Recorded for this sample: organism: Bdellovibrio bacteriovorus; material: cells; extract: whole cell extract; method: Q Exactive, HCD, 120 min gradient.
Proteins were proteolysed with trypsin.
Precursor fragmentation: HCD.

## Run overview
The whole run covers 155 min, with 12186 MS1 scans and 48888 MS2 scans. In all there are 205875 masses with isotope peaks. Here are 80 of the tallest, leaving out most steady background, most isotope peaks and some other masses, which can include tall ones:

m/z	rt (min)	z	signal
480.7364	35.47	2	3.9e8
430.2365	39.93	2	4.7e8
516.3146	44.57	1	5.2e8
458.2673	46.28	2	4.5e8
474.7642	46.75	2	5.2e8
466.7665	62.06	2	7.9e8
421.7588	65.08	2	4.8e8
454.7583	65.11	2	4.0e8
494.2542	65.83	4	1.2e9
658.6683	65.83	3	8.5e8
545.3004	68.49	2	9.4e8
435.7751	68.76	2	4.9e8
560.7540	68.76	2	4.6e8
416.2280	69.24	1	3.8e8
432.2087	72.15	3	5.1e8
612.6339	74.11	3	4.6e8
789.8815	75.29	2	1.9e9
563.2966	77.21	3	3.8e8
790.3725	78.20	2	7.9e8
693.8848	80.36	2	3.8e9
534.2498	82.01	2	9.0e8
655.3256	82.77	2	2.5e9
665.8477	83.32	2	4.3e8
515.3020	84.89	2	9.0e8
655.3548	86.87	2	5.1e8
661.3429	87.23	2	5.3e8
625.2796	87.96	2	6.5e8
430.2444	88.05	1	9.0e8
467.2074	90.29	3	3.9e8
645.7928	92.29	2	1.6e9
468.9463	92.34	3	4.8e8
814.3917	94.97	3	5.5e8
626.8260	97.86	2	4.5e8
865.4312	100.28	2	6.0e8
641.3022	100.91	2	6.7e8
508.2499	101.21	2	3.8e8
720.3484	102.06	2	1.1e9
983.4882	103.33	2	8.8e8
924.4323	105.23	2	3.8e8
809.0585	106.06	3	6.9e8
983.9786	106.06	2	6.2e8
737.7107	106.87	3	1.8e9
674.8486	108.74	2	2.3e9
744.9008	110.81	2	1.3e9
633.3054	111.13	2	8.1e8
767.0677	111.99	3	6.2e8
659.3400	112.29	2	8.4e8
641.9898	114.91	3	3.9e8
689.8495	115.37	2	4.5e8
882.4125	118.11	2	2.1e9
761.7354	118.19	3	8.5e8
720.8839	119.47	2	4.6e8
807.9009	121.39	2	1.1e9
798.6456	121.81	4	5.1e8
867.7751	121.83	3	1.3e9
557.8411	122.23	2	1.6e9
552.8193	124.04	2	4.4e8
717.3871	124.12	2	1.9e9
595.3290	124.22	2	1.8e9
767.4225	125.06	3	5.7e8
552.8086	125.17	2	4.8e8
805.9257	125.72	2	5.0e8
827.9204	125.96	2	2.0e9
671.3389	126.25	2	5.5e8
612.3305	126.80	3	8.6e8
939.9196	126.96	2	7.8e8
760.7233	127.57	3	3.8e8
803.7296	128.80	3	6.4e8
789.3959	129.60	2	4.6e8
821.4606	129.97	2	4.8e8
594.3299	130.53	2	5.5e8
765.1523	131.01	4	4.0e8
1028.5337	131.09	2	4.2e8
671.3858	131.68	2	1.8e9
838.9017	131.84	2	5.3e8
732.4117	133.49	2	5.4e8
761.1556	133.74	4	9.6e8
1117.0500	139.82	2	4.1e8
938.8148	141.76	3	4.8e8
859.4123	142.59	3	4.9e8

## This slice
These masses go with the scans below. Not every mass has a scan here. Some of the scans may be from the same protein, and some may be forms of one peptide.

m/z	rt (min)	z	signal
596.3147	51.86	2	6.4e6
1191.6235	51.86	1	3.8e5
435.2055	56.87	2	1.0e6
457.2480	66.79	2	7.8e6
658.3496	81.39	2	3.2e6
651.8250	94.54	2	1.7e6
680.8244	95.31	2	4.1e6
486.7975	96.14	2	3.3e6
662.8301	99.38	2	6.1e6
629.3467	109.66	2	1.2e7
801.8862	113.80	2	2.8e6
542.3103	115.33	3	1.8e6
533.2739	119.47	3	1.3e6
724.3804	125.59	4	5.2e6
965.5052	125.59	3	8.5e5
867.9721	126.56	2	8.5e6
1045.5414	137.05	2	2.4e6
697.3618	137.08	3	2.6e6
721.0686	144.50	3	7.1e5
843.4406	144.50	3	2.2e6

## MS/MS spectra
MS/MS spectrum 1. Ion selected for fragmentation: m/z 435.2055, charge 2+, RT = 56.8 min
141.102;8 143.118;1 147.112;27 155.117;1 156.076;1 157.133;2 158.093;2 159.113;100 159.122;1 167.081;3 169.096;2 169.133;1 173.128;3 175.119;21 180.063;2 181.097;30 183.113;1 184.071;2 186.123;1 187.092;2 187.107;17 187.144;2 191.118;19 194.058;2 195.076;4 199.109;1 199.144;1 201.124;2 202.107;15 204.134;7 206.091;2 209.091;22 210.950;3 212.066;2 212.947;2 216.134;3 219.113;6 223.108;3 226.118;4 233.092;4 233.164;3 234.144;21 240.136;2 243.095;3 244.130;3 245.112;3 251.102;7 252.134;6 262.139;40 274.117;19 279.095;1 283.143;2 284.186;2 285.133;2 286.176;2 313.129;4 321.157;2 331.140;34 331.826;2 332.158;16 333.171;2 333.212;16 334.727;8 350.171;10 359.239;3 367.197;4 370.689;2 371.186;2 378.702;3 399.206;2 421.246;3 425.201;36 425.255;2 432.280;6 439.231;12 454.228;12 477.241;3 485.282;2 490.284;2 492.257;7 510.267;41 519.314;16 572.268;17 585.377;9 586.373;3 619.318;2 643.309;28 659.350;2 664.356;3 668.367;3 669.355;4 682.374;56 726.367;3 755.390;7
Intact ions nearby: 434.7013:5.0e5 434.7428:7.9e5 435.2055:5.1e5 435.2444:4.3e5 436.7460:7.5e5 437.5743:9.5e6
Putative IDs:
1. EPAFYDK	0.99
Source protein: Uncharacterized protein (Bd0075, Q6MRK3)
Fragment matches: [(147.112, "y1 +K"), (262.139, "y2 +D"), (425.201, "y3 +Y"), (572.268, "y4 +F"), (643.309, "y5 +A"), (370.689, "y6^2 +P"), (244.130, "y2-18"), (245.112, "y2-17"), (209.091, "b2-18"), (199.109, "a2")]

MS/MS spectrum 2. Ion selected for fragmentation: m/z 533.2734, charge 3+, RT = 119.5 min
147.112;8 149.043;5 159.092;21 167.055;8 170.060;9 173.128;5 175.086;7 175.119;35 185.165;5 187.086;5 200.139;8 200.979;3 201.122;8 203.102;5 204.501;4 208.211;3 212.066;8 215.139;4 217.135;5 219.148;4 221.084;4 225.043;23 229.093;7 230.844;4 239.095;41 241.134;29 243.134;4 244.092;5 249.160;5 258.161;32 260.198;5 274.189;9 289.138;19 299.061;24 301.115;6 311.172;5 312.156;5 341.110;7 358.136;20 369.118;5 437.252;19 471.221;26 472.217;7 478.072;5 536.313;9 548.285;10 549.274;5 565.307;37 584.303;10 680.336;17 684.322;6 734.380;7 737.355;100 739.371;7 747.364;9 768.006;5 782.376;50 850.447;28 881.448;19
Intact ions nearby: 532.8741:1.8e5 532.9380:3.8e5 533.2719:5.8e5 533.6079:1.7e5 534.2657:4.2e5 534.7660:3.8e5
Putative IDs:
1. NNELLYLGDQYVR via the M+1 peak	0.99
Source protein: Uncharacterized protein (Bd0075, Q6MRK3)
Fragment matches: [(175.119, "y1 +R"), (274.189, "y2 +V"), (437.252, "y3 +Y"), (565.307, "y4 +Q"), (680.336, "y5 +D"), (737.355, "y6 +G"), (850.447, "y7 +L"), (229.093, "b2 +NN"), (358.136, "b3 +E"), (471.221, "b4 +L"), (584.303, "b5 +L"), (747.364, "b6 +Y"), (548.285, "y4-17"), (212.066, "b2-17"), (341.110, "b3-17"), (215.139, "EL-28 internal"), (243.134, "EL internal"), (244.092, "NE internal"), (301.115, "GDQ internal")]

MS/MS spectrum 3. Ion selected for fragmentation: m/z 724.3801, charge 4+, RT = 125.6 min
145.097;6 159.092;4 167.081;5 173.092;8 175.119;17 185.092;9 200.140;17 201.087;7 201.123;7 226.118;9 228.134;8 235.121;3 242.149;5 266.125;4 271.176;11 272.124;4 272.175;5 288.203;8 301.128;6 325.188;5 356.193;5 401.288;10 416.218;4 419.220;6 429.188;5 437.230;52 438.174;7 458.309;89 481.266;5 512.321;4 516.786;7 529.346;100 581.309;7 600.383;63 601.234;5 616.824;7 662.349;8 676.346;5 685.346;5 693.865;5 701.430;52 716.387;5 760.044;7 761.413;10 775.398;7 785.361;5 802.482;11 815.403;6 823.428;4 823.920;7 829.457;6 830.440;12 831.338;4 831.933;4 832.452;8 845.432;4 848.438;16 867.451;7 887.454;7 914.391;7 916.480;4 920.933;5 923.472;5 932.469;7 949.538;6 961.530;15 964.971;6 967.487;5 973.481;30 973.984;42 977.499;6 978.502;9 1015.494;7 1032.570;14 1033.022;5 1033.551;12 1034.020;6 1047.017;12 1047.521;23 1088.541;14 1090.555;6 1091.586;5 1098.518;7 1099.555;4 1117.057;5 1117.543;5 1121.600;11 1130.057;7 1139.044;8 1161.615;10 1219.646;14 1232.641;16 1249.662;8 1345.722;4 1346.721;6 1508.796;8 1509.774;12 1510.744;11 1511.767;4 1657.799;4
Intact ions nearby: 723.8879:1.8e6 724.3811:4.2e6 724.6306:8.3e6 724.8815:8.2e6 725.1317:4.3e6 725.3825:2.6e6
Putative IDs:
1. WLHPQVSLAEALYHQGDFTTAAGILR	0.99
Source protein: Uncharacterized protein (Bd0075, Q6MRK3)
Fragment matches: [(175.119, "y1 +R"), (288.203, "y2 +L"), (401.288, "y3 +I"), (458.309, "y4 +G"), (529.346, "y5 +A"), (600.383, "y6 +A"), (701.430, "y7 +T"), (802.482, "y8 +T"), (949.538, "y9 +F"), (1121.600, "y11 +GD"), (1249.662, "y12 +Q"), (693.865, "y13^2 +H"), (775.398, "y14^2 +Y"), (831.933, "y15^2 +L"), (867.451, "y16^2 +A"), (967.487, "y18^2 +AE"), (437.230, "b3 +WLH"), (662.349, "b5 +PQ"), (761.413, "b6 +V"), (848.438, "b7 +S"), (961.530, "b8 +L"), (481.266, "b8^2"), (1032.570, "b9 +A"), (516.786, "b9^2"), (1161.615, "b10 +E"), (581.309, "b10^2"), (1232.641, "b11 +A"), (616.824, "b11^2"), (1345.722, "b12 +L"), (1508.796, "b13 +Y"), (823.428, "b14^2 +H"), (887.454, "b15^2 +Q"), (973.481, "b17^2 +GD"), (1047.017, "b18^2 +F"), (271.176, "y2-17"), (512.321, "y5-17"), (685.346, "y13-17^2"), (923.472, "y17-17^2"), (419.220, "b3-18"), (830.440, "b7-18"), (416.218, "b7-17^2"), (964.971, "b17-17^2"), (1088.541, "b19-18^2"), (1139.044, "b20-18^2"), (272.175, "a2"), (145.097, "TA-28 internal"), (173.092, "TA internal"), (200.140, "QV-28 internal"), (201.087, "AE internal"), (201.123, "SL internal"), (226.118, "PQ internal"), (228.134, "QV internal"), (235.121, "HP internal"), (242.149, "AGI internal"), (266.125, "HQ internal"), (272.124, "AEA internal"), (301.128, "YH internal"), (325.188, "PQV internal"), (429.188, "YHQ internal"), (438.174, "HQGD internal"), (159.092, "imm. W"), (973.984, "b17^2 isotope"), (1047.521, "b18^2 isotope"), (1346.721, "b12 isotope")]

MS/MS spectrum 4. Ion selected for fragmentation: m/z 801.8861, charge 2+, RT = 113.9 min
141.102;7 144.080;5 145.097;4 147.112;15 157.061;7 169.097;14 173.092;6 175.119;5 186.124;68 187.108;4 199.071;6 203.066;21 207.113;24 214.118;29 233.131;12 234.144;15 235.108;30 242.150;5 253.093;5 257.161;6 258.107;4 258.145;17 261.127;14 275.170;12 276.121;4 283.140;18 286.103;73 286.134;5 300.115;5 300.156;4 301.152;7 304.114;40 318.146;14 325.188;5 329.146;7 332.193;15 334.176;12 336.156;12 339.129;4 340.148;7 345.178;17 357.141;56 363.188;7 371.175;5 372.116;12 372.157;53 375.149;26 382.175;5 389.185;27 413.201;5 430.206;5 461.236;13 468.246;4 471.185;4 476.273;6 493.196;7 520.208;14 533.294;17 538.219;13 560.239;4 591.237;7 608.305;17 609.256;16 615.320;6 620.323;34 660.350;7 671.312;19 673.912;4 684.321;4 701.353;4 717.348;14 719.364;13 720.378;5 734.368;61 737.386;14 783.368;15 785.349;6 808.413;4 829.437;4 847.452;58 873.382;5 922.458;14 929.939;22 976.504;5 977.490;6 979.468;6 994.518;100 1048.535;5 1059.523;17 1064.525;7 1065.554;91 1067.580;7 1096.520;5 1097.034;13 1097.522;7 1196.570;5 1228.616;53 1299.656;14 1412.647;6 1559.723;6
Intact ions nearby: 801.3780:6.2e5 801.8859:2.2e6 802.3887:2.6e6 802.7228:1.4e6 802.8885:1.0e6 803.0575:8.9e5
Putative IDs:
1. SDTAYAFLNSGLESK	0.99
Source protein: Uncharacterized protein (Bd0075, Q6MRK3)
Fragment matches: [(147.112, "y1 +K"), (234.144, "y2 +S"), (363.188, "y3 +E"), (476.273, "y4 +L"), (533.294, "y5 +G"), (620.323, "y6 +S"), (734.368, "y7 +N"), (847.452, "y8 +L"), (994.518, "y9 +F"), (1065.554, "y10 +A"), (1228.616, "y11 +Y"), (1299.656, "y12 +A"), (203.066, "b2 +SD"), (304.114, "b3 +T"), (375.149, "b4 +A"), (538.219, "b5 +Y"), (609.256, "b6 +A"), (345.178, "y3-18"), (717.348, "y7-17"), (829.437, "y8-18"), (976.504, "y9-18"), (977.490, "y9-17"), (1048.535, "y10-17"), (286.103, "b3-18"), (357.141, "b4-18"), (520.208, "b5-18"), (591.237, "b6-18"), (276.121, "a3"), (145.097, "TA-28 internal"), (173.092, "TA internal"), (207.113, "AY-28 internal"), (235.108, "AY internal"), (258.145, "SGL internal"), (300.156, "GLE internal"), (318.146, "TAY-18 internal"), (336.156, "TAY internal"), (382.175, "YAF internal")]
Likely also present: NVSFVLDAFSEHHNTVFGEQK/3 at m/z 802.39, with b2 214.118, y2 275.170, b3 301.152, y4 461.236, y5 608.305, y7 808.413, y8 922.458, y9 1059.523, y12 1412.647, y13 1559.723

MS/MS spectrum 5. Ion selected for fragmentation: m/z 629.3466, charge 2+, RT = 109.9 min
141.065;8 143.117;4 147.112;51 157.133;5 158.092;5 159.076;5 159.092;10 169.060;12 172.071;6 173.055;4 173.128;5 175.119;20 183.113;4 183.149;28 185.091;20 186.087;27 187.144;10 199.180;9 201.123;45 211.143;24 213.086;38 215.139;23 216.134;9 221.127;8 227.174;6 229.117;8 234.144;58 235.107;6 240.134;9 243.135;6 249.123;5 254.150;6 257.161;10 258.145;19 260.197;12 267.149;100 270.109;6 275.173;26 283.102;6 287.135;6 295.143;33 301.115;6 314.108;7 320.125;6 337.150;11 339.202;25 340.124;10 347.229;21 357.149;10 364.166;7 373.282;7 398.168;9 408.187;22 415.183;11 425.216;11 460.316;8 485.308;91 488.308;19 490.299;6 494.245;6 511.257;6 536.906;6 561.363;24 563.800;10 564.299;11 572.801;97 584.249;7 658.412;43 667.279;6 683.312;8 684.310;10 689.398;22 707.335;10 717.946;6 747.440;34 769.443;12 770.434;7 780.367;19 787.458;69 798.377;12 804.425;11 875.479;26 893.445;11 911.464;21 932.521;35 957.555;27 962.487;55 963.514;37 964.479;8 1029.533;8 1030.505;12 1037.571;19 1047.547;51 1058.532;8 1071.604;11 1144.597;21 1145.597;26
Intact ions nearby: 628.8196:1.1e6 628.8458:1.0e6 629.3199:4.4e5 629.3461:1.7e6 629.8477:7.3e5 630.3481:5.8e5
Putative IDs:
1. LPDGQWTLISK	0.99
Source protein: Uncharacterized protein (Bd0075, Q6MRK3)
Fragment matches: [(147.112, "y1 +K"), (234.144, "y2 +S"), (347.229, "y3 +I"), (460.316, "y4 +L"), (561.363, "y5 +T"), (747.440, "y6 +W"), (932.521, "y8 +GQ"), (1047.547, "y9 +D"), (1144.597, "y10 +P"), (572.801, "y10^2"), (211.143, "b2 +LP"), (511.257, "b5 +DGQ"), (798.377, "b7 +WT"), (911.464, "b8 +L"), (216.134, "y2-18"), (1029.533, "y9-18"), (1030.505, "y9-17"), (563.800, "y10-18^2"), (564.299, "y10-17^2"), (780.367, "b7-18"), (893.445, "b8-18"), (183.149, "a2"), (270.109, "PDG internal"), (301.115, "DGQ internal"), (398.168, "PDGQ internal"), (584.249, "PDGQW internal"), (159.092, "imm. W"), (1145.597, "y10 isotope")]

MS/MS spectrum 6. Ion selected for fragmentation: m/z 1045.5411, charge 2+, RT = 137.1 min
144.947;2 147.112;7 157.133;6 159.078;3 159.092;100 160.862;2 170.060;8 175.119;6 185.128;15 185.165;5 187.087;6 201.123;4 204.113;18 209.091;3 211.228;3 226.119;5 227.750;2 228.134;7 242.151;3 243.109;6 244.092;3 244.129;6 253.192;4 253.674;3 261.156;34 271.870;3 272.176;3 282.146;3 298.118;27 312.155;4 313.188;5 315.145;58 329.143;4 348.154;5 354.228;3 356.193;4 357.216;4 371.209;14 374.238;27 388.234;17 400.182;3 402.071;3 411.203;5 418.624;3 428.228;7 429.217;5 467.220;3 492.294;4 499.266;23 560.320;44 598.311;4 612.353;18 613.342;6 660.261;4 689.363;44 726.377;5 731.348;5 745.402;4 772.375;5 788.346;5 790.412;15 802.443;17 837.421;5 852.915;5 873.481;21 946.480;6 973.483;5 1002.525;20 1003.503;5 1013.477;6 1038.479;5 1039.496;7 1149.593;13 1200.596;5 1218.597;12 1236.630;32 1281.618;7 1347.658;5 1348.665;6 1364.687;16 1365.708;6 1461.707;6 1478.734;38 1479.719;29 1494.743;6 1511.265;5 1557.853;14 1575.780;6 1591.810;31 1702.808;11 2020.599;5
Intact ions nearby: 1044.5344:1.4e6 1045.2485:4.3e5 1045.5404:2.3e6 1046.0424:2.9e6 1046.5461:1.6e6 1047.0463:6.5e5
Putative IDs:
1. ALWQLNQSFEAIEWLNK	0.99
Source protein: Uncharacterized protein (Bd0075, Q6MRK3)
Fragment matches: [(147.112, "y1 +K"), (261.156, "y2 +N"), (374.238, "y3 +L"), (560.320, "y4 +W"), (689.363, "y5 +E"), (802.443, "y6 +I"), (873.481, "y7 +A"), (1002.525, "y8 +E"), (1149.593, "y9 +F"), (1236.630, "y10 +S"), (1364.687, "y11 +Q"), (1478.734, "y12 +N"), (1591.810, "y13 +L"), (185.128, "b2 +AL"), (371.209, "b3 +W"), (499.266, "b4 +Q"), (612.353, "b5 +L"), (244.129, "y2-17"), (357.216, "y3-17"), (1347.658, "y11-17"), (1461.707, "y12-17"), (731.348, "y12-17^2"), (837.421, "b7-17"), (157.133, "a2"), (228.134, "LN internal"), (242.151, "QL internal"), (243.109, "NQ internal"), (315.145, "WQ internal"), (348.154, "FEA internal"), (356.193, "QLN internal"), (428.228, "LWQ internal"), (159.092, "imm. W"), (1348.665, "y11-17 isotope")]

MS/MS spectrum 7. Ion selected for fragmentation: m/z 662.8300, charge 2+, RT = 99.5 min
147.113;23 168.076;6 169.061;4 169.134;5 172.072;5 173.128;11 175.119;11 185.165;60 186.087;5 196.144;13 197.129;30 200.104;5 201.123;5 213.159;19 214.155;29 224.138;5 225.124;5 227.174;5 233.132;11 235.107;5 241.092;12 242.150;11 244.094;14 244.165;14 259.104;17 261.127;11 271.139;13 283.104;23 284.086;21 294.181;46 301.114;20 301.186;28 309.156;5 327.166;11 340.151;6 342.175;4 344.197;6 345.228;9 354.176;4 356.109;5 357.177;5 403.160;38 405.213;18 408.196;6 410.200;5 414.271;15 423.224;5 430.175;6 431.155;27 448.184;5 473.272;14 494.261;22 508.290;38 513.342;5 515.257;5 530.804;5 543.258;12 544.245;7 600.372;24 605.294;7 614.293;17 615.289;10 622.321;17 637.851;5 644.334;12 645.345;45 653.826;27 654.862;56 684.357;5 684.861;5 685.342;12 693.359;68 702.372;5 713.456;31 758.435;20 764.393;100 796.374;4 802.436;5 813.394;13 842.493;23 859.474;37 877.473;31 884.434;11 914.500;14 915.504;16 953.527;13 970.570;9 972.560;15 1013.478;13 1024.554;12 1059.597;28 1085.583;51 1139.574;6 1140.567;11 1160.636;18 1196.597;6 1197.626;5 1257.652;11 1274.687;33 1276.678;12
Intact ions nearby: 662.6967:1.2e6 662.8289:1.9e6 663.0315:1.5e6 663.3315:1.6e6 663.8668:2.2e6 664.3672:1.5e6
Putative IDs:
1. QGDFLAAQAEFK	0.99
Source protein: Uncharacterized protein (Bd0075, Q6MRK3)
Fragment matches: [(147.113, "y1 +K"), (294.181, "y2 +F"), (423.224, "y3 +E"), (494.261, "y4 +A"), (622.321, "y5 +Q"), (693.359, "y6 +A"), (764.393, "y7 +A"), (877.473, "y8 +L"), (1024.554, "y9 +F"), (1139.574, "y10 +D"), (1196.597, "y11 +G"), (186.087, "b2 +QG"), (301.114, "b3 +D"), (448.184, "b4 +F"), (405.213, "y3-18"), (605.294, "y5-17"), (859.474, "y8-18"), (168.076, "b2-18"), (169.061, "b2-17"), (283.104, "b3-18"), (284.086, "b3-17"), (430.175, "b4-18"), (431.155, "b4-17"), (543.258, "b5-18"), (544.245, "b5-17"), (614.293, "b6-18"), (813.394, "b8-18"), (884.434, "b9-18"), (1013.478, "b10-18"), (653.826, "parent-18^2"), (271.139, "AAQ internal"), (342.175, "AAQA internal")]

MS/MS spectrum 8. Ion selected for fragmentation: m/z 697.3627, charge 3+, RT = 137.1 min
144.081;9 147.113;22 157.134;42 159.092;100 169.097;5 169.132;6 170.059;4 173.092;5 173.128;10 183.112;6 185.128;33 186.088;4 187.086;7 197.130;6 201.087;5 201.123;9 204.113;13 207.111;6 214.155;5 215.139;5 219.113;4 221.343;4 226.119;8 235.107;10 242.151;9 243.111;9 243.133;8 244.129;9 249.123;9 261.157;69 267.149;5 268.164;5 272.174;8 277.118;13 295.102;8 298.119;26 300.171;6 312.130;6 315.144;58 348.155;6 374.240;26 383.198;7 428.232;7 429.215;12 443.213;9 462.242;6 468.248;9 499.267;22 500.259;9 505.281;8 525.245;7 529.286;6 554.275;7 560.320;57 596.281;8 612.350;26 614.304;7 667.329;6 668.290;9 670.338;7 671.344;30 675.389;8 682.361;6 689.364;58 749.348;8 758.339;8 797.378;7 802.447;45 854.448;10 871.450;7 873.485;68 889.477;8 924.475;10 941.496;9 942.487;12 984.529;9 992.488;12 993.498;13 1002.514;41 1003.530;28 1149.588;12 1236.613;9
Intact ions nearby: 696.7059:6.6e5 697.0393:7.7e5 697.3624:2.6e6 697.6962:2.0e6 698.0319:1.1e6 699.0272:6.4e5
Same neutral mass as scan 6, in a different charge state and at about the same time. The peaks in common include that scan's y3, y4, y5, y6, y7, y8, y9 and y10.
Putative IDs:
1. ALWQLNQSFEAIEWLNK	0.99
Source protein: Uncharacterized protein (Bd0075, Q6MRK3)
Fragment matches: [(147.113, "y1 +K"), (261.157, "y2 +N"), (374.240, "y3 +L"), (560.320, "y4 +W"), (689.364, "y5 +E"), (802.447, "y6 +I"), (873.485, "y7 +A"), (1002.514, "y8 +E"), (1149.588, "y9 +F"), (1236.613, "y10 +S"), (185.128, "b2 +AL"), (499.267, "b4 +WQ"), (612.350, "b5 +L"), (854.448, "b7 +NQ"), (941.496, "b8 +S"), (244.129, "y2-17"), (671.344, "y5-18"), (984.529, "y8-18"), (157.134, "a2"), (173.092, "EA-28 internal"), (201.087, "EA internal"), (207.111, "SF-28 internal"), (214.155, "QL-28 internal"), (215.139, "IE-28 internal"), (235.107, "SF internal"), (242.151, "QL internal"), (243.133, "IE internal"), (249.123, "FE-28 internal"), (272.174, "LW-28 internal"), (277.118, "FE internal"), (300.171, "LW internal"), (315.144, "WQ internal"), (348.155, "FEA internal"), (428.232, "LWQ internal"), (429.215, "IEW internal"), (443.213, "EAIE internal"), (159.092, "imm. W")]

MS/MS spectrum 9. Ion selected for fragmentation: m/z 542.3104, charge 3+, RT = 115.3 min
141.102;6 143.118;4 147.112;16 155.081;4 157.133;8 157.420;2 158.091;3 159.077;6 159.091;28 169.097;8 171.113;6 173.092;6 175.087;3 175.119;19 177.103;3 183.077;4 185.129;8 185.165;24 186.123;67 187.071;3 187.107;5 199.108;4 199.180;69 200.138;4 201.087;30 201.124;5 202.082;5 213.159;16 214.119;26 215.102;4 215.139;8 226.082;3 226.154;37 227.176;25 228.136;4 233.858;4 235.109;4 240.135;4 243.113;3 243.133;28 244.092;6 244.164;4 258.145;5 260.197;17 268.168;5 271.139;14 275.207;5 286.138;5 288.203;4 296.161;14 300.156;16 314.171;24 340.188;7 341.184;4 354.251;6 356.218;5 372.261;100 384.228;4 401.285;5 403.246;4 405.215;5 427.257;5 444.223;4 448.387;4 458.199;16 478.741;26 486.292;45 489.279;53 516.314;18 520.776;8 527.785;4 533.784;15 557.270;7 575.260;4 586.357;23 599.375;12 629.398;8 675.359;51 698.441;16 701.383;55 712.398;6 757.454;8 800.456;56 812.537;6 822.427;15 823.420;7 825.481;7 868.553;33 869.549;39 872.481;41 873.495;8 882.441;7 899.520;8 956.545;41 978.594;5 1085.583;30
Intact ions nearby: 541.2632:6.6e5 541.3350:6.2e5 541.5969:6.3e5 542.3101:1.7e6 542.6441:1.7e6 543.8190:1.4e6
Putative IDs:
1. LLEALEGVVDVDPKK	0.99
Source protein: Uncharacterized protein (Bd0075, Q6MRK3)
Fragment matches: [(147.112, "y1 +K"), (275.207, "y2 +K"), (372.261, "y3 +P"), (586.357, "y5 +VD"), (701.383, "y6 +D"), (800.456, "y7 +V"), (899.520, "y8 +V"), (956.545, "y9 +G"), (1085.583, "y10 +E"), (227.176, "b2 +LL"), (356.218, "b3 +E"), (427.257, "b4 +A"), (825.481, "b8"), (354.251, "y3-18"), (199.180, "a2"), (286.138, "EGV internal"), (296.161, "LEA-18 internal"), (300.156, "LEG internal"), (314.171, "LEA internal"), (341.184, "DPK internal")]
Likely also present: SAGNQVDQFWSNIR/3 at m/z 541.26, with b2 159.077, y1 175.119, y2 288.203, b5 458.199, y4 489.279, b6 557.270, y5 675.359, y6 822.427

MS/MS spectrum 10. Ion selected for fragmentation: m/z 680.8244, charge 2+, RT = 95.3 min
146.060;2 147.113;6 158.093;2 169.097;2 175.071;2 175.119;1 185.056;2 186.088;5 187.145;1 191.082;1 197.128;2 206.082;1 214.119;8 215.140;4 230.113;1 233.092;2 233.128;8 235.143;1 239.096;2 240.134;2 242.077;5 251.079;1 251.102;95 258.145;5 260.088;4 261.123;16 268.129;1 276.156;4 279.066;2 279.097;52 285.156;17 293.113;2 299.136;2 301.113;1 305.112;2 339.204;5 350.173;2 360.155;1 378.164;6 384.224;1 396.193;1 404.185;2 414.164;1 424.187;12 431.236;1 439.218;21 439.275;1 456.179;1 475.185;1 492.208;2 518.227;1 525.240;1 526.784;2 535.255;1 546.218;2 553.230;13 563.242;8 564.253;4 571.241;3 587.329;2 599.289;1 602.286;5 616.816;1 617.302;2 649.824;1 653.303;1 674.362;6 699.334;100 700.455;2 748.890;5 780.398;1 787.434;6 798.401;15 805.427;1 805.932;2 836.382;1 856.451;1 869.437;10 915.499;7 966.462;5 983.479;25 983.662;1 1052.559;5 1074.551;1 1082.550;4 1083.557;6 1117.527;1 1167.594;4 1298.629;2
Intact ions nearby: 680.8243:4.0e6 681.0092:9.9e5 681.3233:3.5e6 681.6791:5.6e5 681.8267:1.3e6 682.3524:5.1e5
Putative IDs:
1. DYVNAVPYYEK	0.99
Source protein: Uncharacterized protein (Bd0075, Q6MRK3)
Fragment matches: [(147.113, "y1 +K"), (276.156, "y2 +E"), (439.218, "y3 +Y"), (602.286, "y4 +Y"), (699.334, "y5 +P"), (350.173, "y5^2"), (798.401, "y6 +V"), (869.437, "y7 +A"), (983.479, "y8 +N"), (1082.550, "y9 +V"), (279.097, "b2 +DY"), (378.164, "b3 +V"), (492.208, "b4 +N"), (563.242, "b5 +A"), (258.145, "y2-18"), (780.398, "y6-18"), (966.462, "y8-17"), (360.155, "b3-18"), (475.185, "b4-17"), (546.218, "b5-17"), (251.102, "a2"), (158.093, "NA-28 internal"), (186.088, "NA internal"), (197.128, "VP internal"), (214.119, "VN internal"), (233.128, "PY-28 internal"), (261.123, "PY internal"), (285.156, "VNA internal"), (293.113, "YE internal"), (384.224, "VNAV internal"), (424.187, "PYY internal"), (456.179, "YYE internal"), (553.230, "PYYE internal"), (1083.557, "y9 isotope")]

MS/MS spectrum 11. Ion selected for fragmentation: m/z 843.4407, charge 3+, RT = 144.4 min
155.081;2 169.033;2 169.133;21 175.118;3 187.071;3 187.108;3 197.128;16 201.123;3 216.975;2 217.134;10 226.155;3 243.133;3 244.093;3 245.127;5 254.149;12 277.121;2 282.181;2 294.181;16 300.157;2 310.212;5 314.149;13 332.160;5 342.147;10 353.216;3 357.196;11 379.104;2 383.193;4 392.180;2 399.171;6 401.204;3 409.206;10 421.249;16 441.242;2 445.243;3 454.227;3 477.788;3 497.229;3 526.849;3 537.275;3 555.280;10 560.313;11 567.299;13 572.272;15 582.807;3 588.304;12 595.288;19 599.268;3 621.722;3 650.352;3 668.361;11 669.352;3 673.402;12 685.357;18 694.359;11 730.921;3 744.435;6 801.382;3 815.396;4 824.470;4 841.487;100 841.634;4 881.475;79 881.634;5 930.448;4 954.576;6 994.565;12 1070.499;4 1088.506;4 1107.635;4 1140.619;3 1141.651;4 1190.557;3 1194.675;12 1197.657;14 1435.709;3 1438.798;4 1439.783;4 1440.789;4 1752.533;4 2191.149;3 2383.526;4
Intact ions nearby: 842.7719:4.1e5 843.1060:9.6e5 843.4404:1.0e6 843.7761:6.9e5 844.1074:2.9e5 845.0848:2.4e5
Putative IDs:
1. GTIEATLEGSEPFSLLPVLYDFK via the M+2 peak	0.90
Source protein: Uncharacterized protein (Bd0075, Q6MRK3)
Fragment matches: [(294.181, "y2 +FK"), (409.206, "y3 +D"), (572.272, "y4 +Y"), (685.357, "y5 +L"), (881.475, "y7 +PV"), (441.242, "y7^2"), (994.565, "y8 +L"), (1107.635, "y9 +L"), (1194.675, "y10 +S"), (1438.798, "y12 +PF"), (401.204, "b4"), (1088.506, "b11"), (392.180, "y3-17"), (254.149, "b3-18"), (383.193, "b4-18"), (454.227, "b5-18"), (555.280, "b6-18"), (668.361, "b7-18"), (1070.499, "b11-18"), (300.157, "LEG internal"), (310.212, "LPV internal"), (314.149, "PFS-18 internal"), (332.160, "PFS internal"), (445.243, "PFSL internal"), (588.304, "PVLYD internal")]

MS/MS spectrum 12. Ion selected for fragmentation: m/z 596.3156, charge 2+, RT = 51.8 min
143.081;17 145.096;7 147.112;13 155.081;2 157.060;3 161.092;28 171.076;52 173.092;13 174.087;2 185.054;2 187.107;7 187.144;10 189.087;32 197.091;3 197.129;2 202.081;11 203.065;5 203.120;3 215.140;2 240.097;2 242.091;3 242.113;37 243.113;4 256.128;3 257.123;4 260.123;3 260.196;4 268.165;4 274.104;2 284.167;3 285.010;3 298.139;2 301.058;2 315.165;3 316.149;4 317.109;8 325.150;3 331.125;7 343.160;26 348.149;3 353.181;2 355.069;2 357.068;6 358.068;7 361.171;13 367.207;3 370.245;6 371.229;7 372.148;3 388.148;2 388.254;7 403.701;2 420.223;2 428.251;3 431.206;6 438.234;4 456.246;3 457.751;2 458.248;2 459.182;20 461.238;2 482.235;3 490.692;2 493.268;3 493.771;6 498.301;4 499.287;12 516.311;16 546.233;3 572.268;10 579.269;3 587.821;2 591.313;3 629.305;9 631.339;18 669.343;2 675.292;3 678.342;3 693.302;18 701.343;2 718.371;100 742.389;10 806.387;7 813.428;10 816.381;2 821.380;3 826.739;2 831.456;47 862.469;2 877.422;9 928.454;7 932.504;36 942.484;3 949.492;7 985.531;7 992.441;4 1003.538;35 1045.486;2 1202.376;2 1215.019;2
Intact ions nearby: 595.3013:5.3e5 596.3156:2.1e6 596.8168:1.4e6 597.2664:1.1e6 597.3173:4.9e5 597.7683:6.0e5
Putative IDs:
1. STATLSDQQIK	0.99
Source protein: Uncharacterized protein (Bd0075, Q6MRK3)
Fragment matches: [(147.112, "y1 +K"), (260.196, "y2 +I"), (388.254, "y3 +Q"), (516.311, "y4 +Q"), (631.339, "y5 +D"), (718.371, "y6 +S"), (831.456, "y7 +L"), (932.504, "y8 +T"), (1003.538, "y9 +A"), (189.087, "b2 +ST"), (260.123, "b3 +A"), (361.171, "b4 +T"), (370.245, "y3-18"), (371.229, "y3-17"), (498.301, "y4-18"), (499.287, "y4-17"), (701.343, "y6-17"), (457.751, "y8-18^2"), (985.531, "y9-18"), (493.268, "y9-18^2"), (171.076, "b2-18"), (242.113, "b3-18"), (343.160, "b4-18"), (456.246, "b5-18"), (161.092, "a2"), (145.096, "TA-28 internal"), (155.081, "TA-18 internal"), (173.092, "TA internal"), (185.054, "SD-18 internal"), (187.144, "TL-28 internal"), (197.129, "TL-18 internal"), (203.065, "SD internal"), (215.140, "TL internal"), (257.123, "QQ internal"), (298.139, "LSD-18 internal"), (316.149, "LSD internal"), (331.125, "SDQ internal"), (372.148, "DQQ internal"), (459.182, "SDQQ internal"), (458.248, "y8-18^2 isotope")]

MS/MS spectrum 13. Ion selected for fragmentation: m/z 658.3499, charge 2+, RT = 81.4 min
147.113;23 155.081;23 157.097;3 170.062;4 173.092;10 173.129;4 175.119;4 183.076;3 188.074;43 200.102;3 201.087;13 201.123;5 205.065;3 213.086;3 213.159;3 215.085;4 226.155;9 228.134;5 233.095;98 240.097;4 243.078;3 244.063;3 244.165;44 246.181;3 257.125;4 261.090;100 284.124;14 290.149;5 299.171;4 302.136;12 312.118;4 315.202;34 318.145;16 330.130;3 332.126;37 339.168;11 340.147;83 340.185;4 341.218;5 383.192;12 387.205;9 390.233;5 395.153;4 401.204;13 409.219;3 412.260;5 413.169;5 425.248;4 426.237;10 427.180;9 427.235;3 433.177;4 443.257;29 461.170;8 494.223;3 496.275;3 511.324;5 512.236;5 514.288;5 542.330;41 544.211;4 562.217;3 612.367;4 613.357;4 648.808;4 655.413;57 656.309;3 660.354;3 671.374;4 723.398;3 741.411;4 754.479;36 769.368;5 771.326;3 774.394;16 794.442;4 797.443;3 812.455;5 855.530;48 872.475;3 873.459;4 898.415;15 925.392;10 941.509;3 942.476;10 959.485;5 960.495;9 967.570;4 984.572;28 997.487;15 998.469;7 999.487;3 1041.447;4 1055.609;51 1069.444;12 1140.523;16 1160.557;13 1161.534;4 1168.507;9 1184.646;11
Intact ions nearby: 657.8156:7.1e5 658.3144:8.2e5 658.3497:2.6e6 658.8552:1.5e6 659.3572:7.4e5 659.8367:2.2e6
Putative IDs:
1. MEAETVIVQAPK	0.99
Source protein: Uncharacterized protein (Bd0075, Q6MRK3)
Fragment matches: [(147.113, "y1 +K"), (244.165, "y2 +P"), (315.202, "y3 +A"), (443.257, "y4 +Q"), (542.330, "y5 +V"), (655.413, "y6 +I"), (754.479, "y7 +V"), (855.530, "y8 +T"), (984.572, "y9 +E"), (1055.609, "y10 +A"), (1184.646, "y11 +E"), (261.090, "b2 +ME"), (332.126, "b3 +A"), (461.170, "b4 +E"), (562.217, "b5 +T"), (226.155, "y2-18"), (425.248, "y4-18"), (426.237, "y4-17"), (243.078, "b2-18"), (544.211, "b5-18"), (233.095, "a2"), (433.177, "a4"), (173.092, "EA-28 internal"), (173.129, "TV-28 internal"), (183.076, "EA-18 internal"), (200.102, "QA internal"), (201.087, "EA internal"), (201.123, "TV internal"), (213.159, "VI internal"), (228.134, "VQ internal"), (284.124, "AET-18 internal"), (299.171, "VQA internal"), (302.136, "AET internal"), (312.118, "EAE-18 internal"), (330.130, "EAE internal"), (341.218, "IVQ internal"), (401.204, "AETV internal")]

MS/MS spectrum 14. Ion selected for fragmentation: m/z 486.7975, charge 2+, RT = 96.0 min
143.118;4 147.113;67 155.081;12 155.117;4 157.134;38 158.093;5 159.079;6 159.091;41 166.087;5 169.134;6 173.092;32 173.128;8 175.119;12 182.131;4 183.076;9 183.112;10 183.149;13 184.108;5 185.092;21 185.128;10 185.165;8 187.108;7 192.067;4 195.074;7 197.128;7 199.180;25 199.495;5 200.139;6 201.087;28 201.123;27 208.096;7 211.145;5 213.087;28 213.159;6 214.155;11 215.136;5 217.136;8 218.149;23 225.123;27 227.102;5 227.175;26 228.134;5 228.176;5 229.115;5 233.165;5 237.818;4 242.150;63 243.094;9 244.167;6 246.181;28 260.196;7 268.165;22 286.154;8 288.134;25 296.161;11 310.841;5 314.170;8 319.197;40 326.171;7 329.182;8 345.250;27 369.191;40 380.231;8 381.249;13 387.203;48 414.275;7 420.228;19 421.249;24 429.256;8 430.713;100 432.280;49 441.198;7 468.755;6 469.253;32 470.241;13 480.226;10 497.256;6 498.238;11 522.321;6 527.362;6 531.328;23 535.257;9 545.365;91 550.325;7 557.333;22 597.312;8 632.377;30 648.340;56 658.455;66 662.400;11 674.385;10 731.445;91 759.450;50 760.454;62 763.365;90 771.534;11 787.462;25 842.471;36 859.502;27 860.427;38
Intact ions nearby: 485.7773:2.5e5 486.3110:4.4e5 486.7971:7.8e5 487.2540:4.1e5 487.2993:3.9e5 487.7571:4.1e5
Putative IDs:
1. IQVTWVVK	0.99
Source protein: Uncharacterized protein (Bd0075, Q6MRK3)
Fragment matches: [(147.113, "y1 +K"), (246.181, "y2 +V"), (345.250, "y3 +V"), (531.328, "y4 +W"), (632.377, "y5 +T"), (731.445, "y6 +V"), (859.502, "y7 +Q"), (242.150, "b2 +IQ"), (842.471, "y7-17"), (421.249, "y7-18^2"), (225.123, "b2-17"), (214.155, "a2"), (329.182, "QVT internal"), (369.191, "VTW-18 internal"), (387.203, "VTW internal"), (159.091, "imm. W")]
Likely also present: EAIIILTAK/2 at m/z 486.31, with b2 201.087, y2 218.149, b3 314.170, y3 319.197, y4 432.280, y5 545.365, y7 771.534

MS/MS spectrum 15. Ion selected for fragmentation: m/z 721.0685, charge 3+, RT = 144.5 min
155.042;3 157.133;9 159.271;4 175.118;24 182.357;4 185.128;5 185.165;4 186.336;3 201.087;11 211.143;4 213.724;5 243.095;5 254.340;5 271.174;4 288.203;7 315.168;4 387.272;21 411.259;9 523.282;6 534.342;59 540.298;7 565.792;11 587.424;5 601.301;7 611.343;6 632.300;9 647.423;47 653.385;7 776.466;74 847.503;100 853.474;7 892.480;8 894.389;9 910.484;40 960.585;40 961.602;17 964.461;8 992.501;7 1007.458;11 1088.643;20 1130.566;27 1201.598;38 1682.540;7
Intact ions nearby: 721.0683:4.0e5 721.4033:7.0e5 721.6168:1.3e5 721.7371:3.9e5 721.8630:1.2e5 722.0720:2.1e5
Putative IDs:
1. IPSLIEAEGYGALAEIFVLR	0.99
Source protein: Uncharacterized protein (Bd0075, Q6MRK3)
Fragment matches: [(175.118, "y1 +R"), (288.203, "y2 +L"), (387.272, "y3 +V"), (534.342, "y4 +F"), (647.423, "y5 +I"), (776.466, "y6 +E"), (847.503, "y7 +A"), (960.585, "y8 +L"), (1088.643, "y10 +GA"), (211.143, "b2 +IP"), (411.259, "b4 +SL"), (653.385, "b6 +IE"), (853.474, "b8 +AE"), (910.484, "b9 +G"), (1130.566, "b11 +YG"), (1201.598, "b12 +A"), (271.174, "y2-17"), (892.480, "b9-18"), (157.133, "AL-28 internal"), (185.128, "AL internal"), (201.087, "EA internal"), (540.298, "PSLIE internal"), (611.343, "PSLIEA internal")]

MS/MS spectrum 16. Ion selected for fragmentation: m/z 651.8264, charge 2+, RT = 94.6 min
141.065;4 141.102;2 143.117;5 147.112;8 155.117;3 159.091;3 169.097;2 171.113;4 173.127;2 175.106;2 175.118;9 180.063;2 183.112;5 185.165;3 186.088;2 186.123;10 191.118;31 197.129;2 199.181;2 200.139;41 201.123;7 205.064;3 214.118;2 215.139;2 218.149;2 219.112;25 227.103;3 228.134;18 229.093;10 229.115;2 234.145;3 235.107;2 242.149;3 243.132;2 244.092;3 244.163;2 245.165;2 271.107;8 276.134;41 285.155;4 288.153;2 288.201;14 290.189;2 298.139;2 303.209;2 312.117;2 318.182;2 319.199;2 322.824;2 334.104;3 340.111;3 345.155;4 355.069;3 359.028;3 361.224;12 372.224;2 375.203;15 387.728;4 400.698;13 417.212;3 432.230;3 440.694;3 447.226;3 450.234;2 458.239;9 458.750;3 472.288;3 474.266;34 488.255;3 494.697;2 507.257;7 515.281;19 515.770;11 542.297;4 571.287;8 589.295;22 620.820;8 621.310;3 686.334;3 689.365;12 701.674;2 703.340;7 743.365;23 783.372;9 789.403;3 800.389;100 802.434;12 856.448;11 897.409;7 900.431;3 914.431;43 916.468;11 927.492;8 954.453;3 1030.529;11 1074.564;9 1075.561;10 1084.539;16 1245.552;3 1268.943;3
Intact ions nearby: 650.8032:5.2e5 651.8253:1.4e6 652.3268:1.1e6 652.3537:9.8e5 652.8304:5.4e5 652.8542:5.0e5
Putative IDs:
1. AFGLNPNN(+0.98)GELR	0.98
Source protein: Uncharacterized protein (Bd0075, Q6MRK3)
Fragment matches: [(175.118, "y1 +R"), (288.201, "y2 +L"), (474.266, "y4 +GE"), (589.295, "y5 +N(+0.98)"), (703.340, "y6 +N"), (800.389, "y7 +P"), (400.698, "y7^2"), (914.431, "y8 +N"), (1084.539, "y10 +GL"), (219.112, "b2 +AF"), (276.134, "b3 +G"), (571.287, "y5-18"), (897.409, "y8-17"), (191.118, "a2"), (143.117, "GL-28 internal"), (171.113, "GL internal"), (200.139, "LN-28 internal"), (215.139, "EL-28 internal"), (228.134, "LN internal"), (243.132, "EL internal"), (285.155, "GLN internal"), (318.182, "FGL internal")]

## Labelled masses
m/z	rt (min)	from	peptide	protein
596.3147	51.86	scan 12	STATLSDQQIK	Uncharacterized protein (Q6MRK3)
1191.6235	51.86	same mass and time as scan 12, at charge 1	STATLSDQQIK	Uncharacterized protein (Q6MRK3)
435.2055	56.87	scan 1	EPAFYDK	Uncharacterized protein (Q6MRK3)
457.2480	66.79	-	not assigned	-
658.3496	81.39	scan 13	MEAETVIVQAPK	Uncharacterized protein (Q6MRK3)
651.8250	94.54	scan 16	AFGLNPNN(+0.98)GELR	Uncharacterized protein (Q6MRK3)
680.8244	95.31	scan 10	DYVNAVPYYEK	Uncharacterized protein (Q6MRK3)
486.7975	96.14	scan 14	IQVTWVVK	Uncharacterized protein (Q6MRK3)
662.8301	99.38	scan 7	QGDFLAAQAEFK	Uncharacterized protein (Q6MRK3)
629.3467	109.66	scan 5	LPDGQWTLISK	Uncharacterized protein (Q6MRK3)
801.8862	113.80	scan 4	SDTAYAFLNSGLESK	Uncharacterized protein (Q6MRK3)
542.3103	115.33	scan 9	LLEALEGVVDVDPKK	Uncharacterized protein (Q6MRK3)
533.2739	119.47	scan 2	NNELLYLGDQYVR via the M+1 peak	Uncharacterized protein (Q6MRK3)
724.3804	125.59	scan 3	WLHPQVSLAEALYHQGDFTTAAGILR	Uncharacterized protein (Q6MRK3)
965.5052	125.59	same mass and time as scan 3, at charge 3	WLHPQVSLAEALYHQGDFTTAAGILR	Uncharacterized protein (Q6MRK3)
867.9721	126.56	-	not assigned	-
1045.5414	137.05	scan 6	ALWQLNQSFEAIEWLNK	Uncharacterized protein (Q6MRK3)
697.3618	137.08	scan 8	ALWQLNQSFEAIEWLNK	Uncharacterized protein (Q6MRK3)
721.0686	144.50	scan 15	IPSLIEAEGYGALAEIFVLR	Uncharacterized protein (Q6MRK3)
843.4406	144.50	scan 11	GTIEATLEGSEPFSLLPVLYDFK via the M+2 peak	Uncharacterized protein (Q6MRK3)

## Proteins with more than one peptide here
- Scans 1, 2, 3, 4, 5, 6, 7, 8, 9, 10, 11, 12, 13, 14, 15 and 16: 15 peptides of Uncharacterized protein (Bd0075, Q6MRK3). These scans cover residues 20-27, 60-92, 96-107, 220-230, 329-351, 360-370, 378-403, 430-444, 447-466, 479-490, 509-533 and 552-568 of its 981 residues.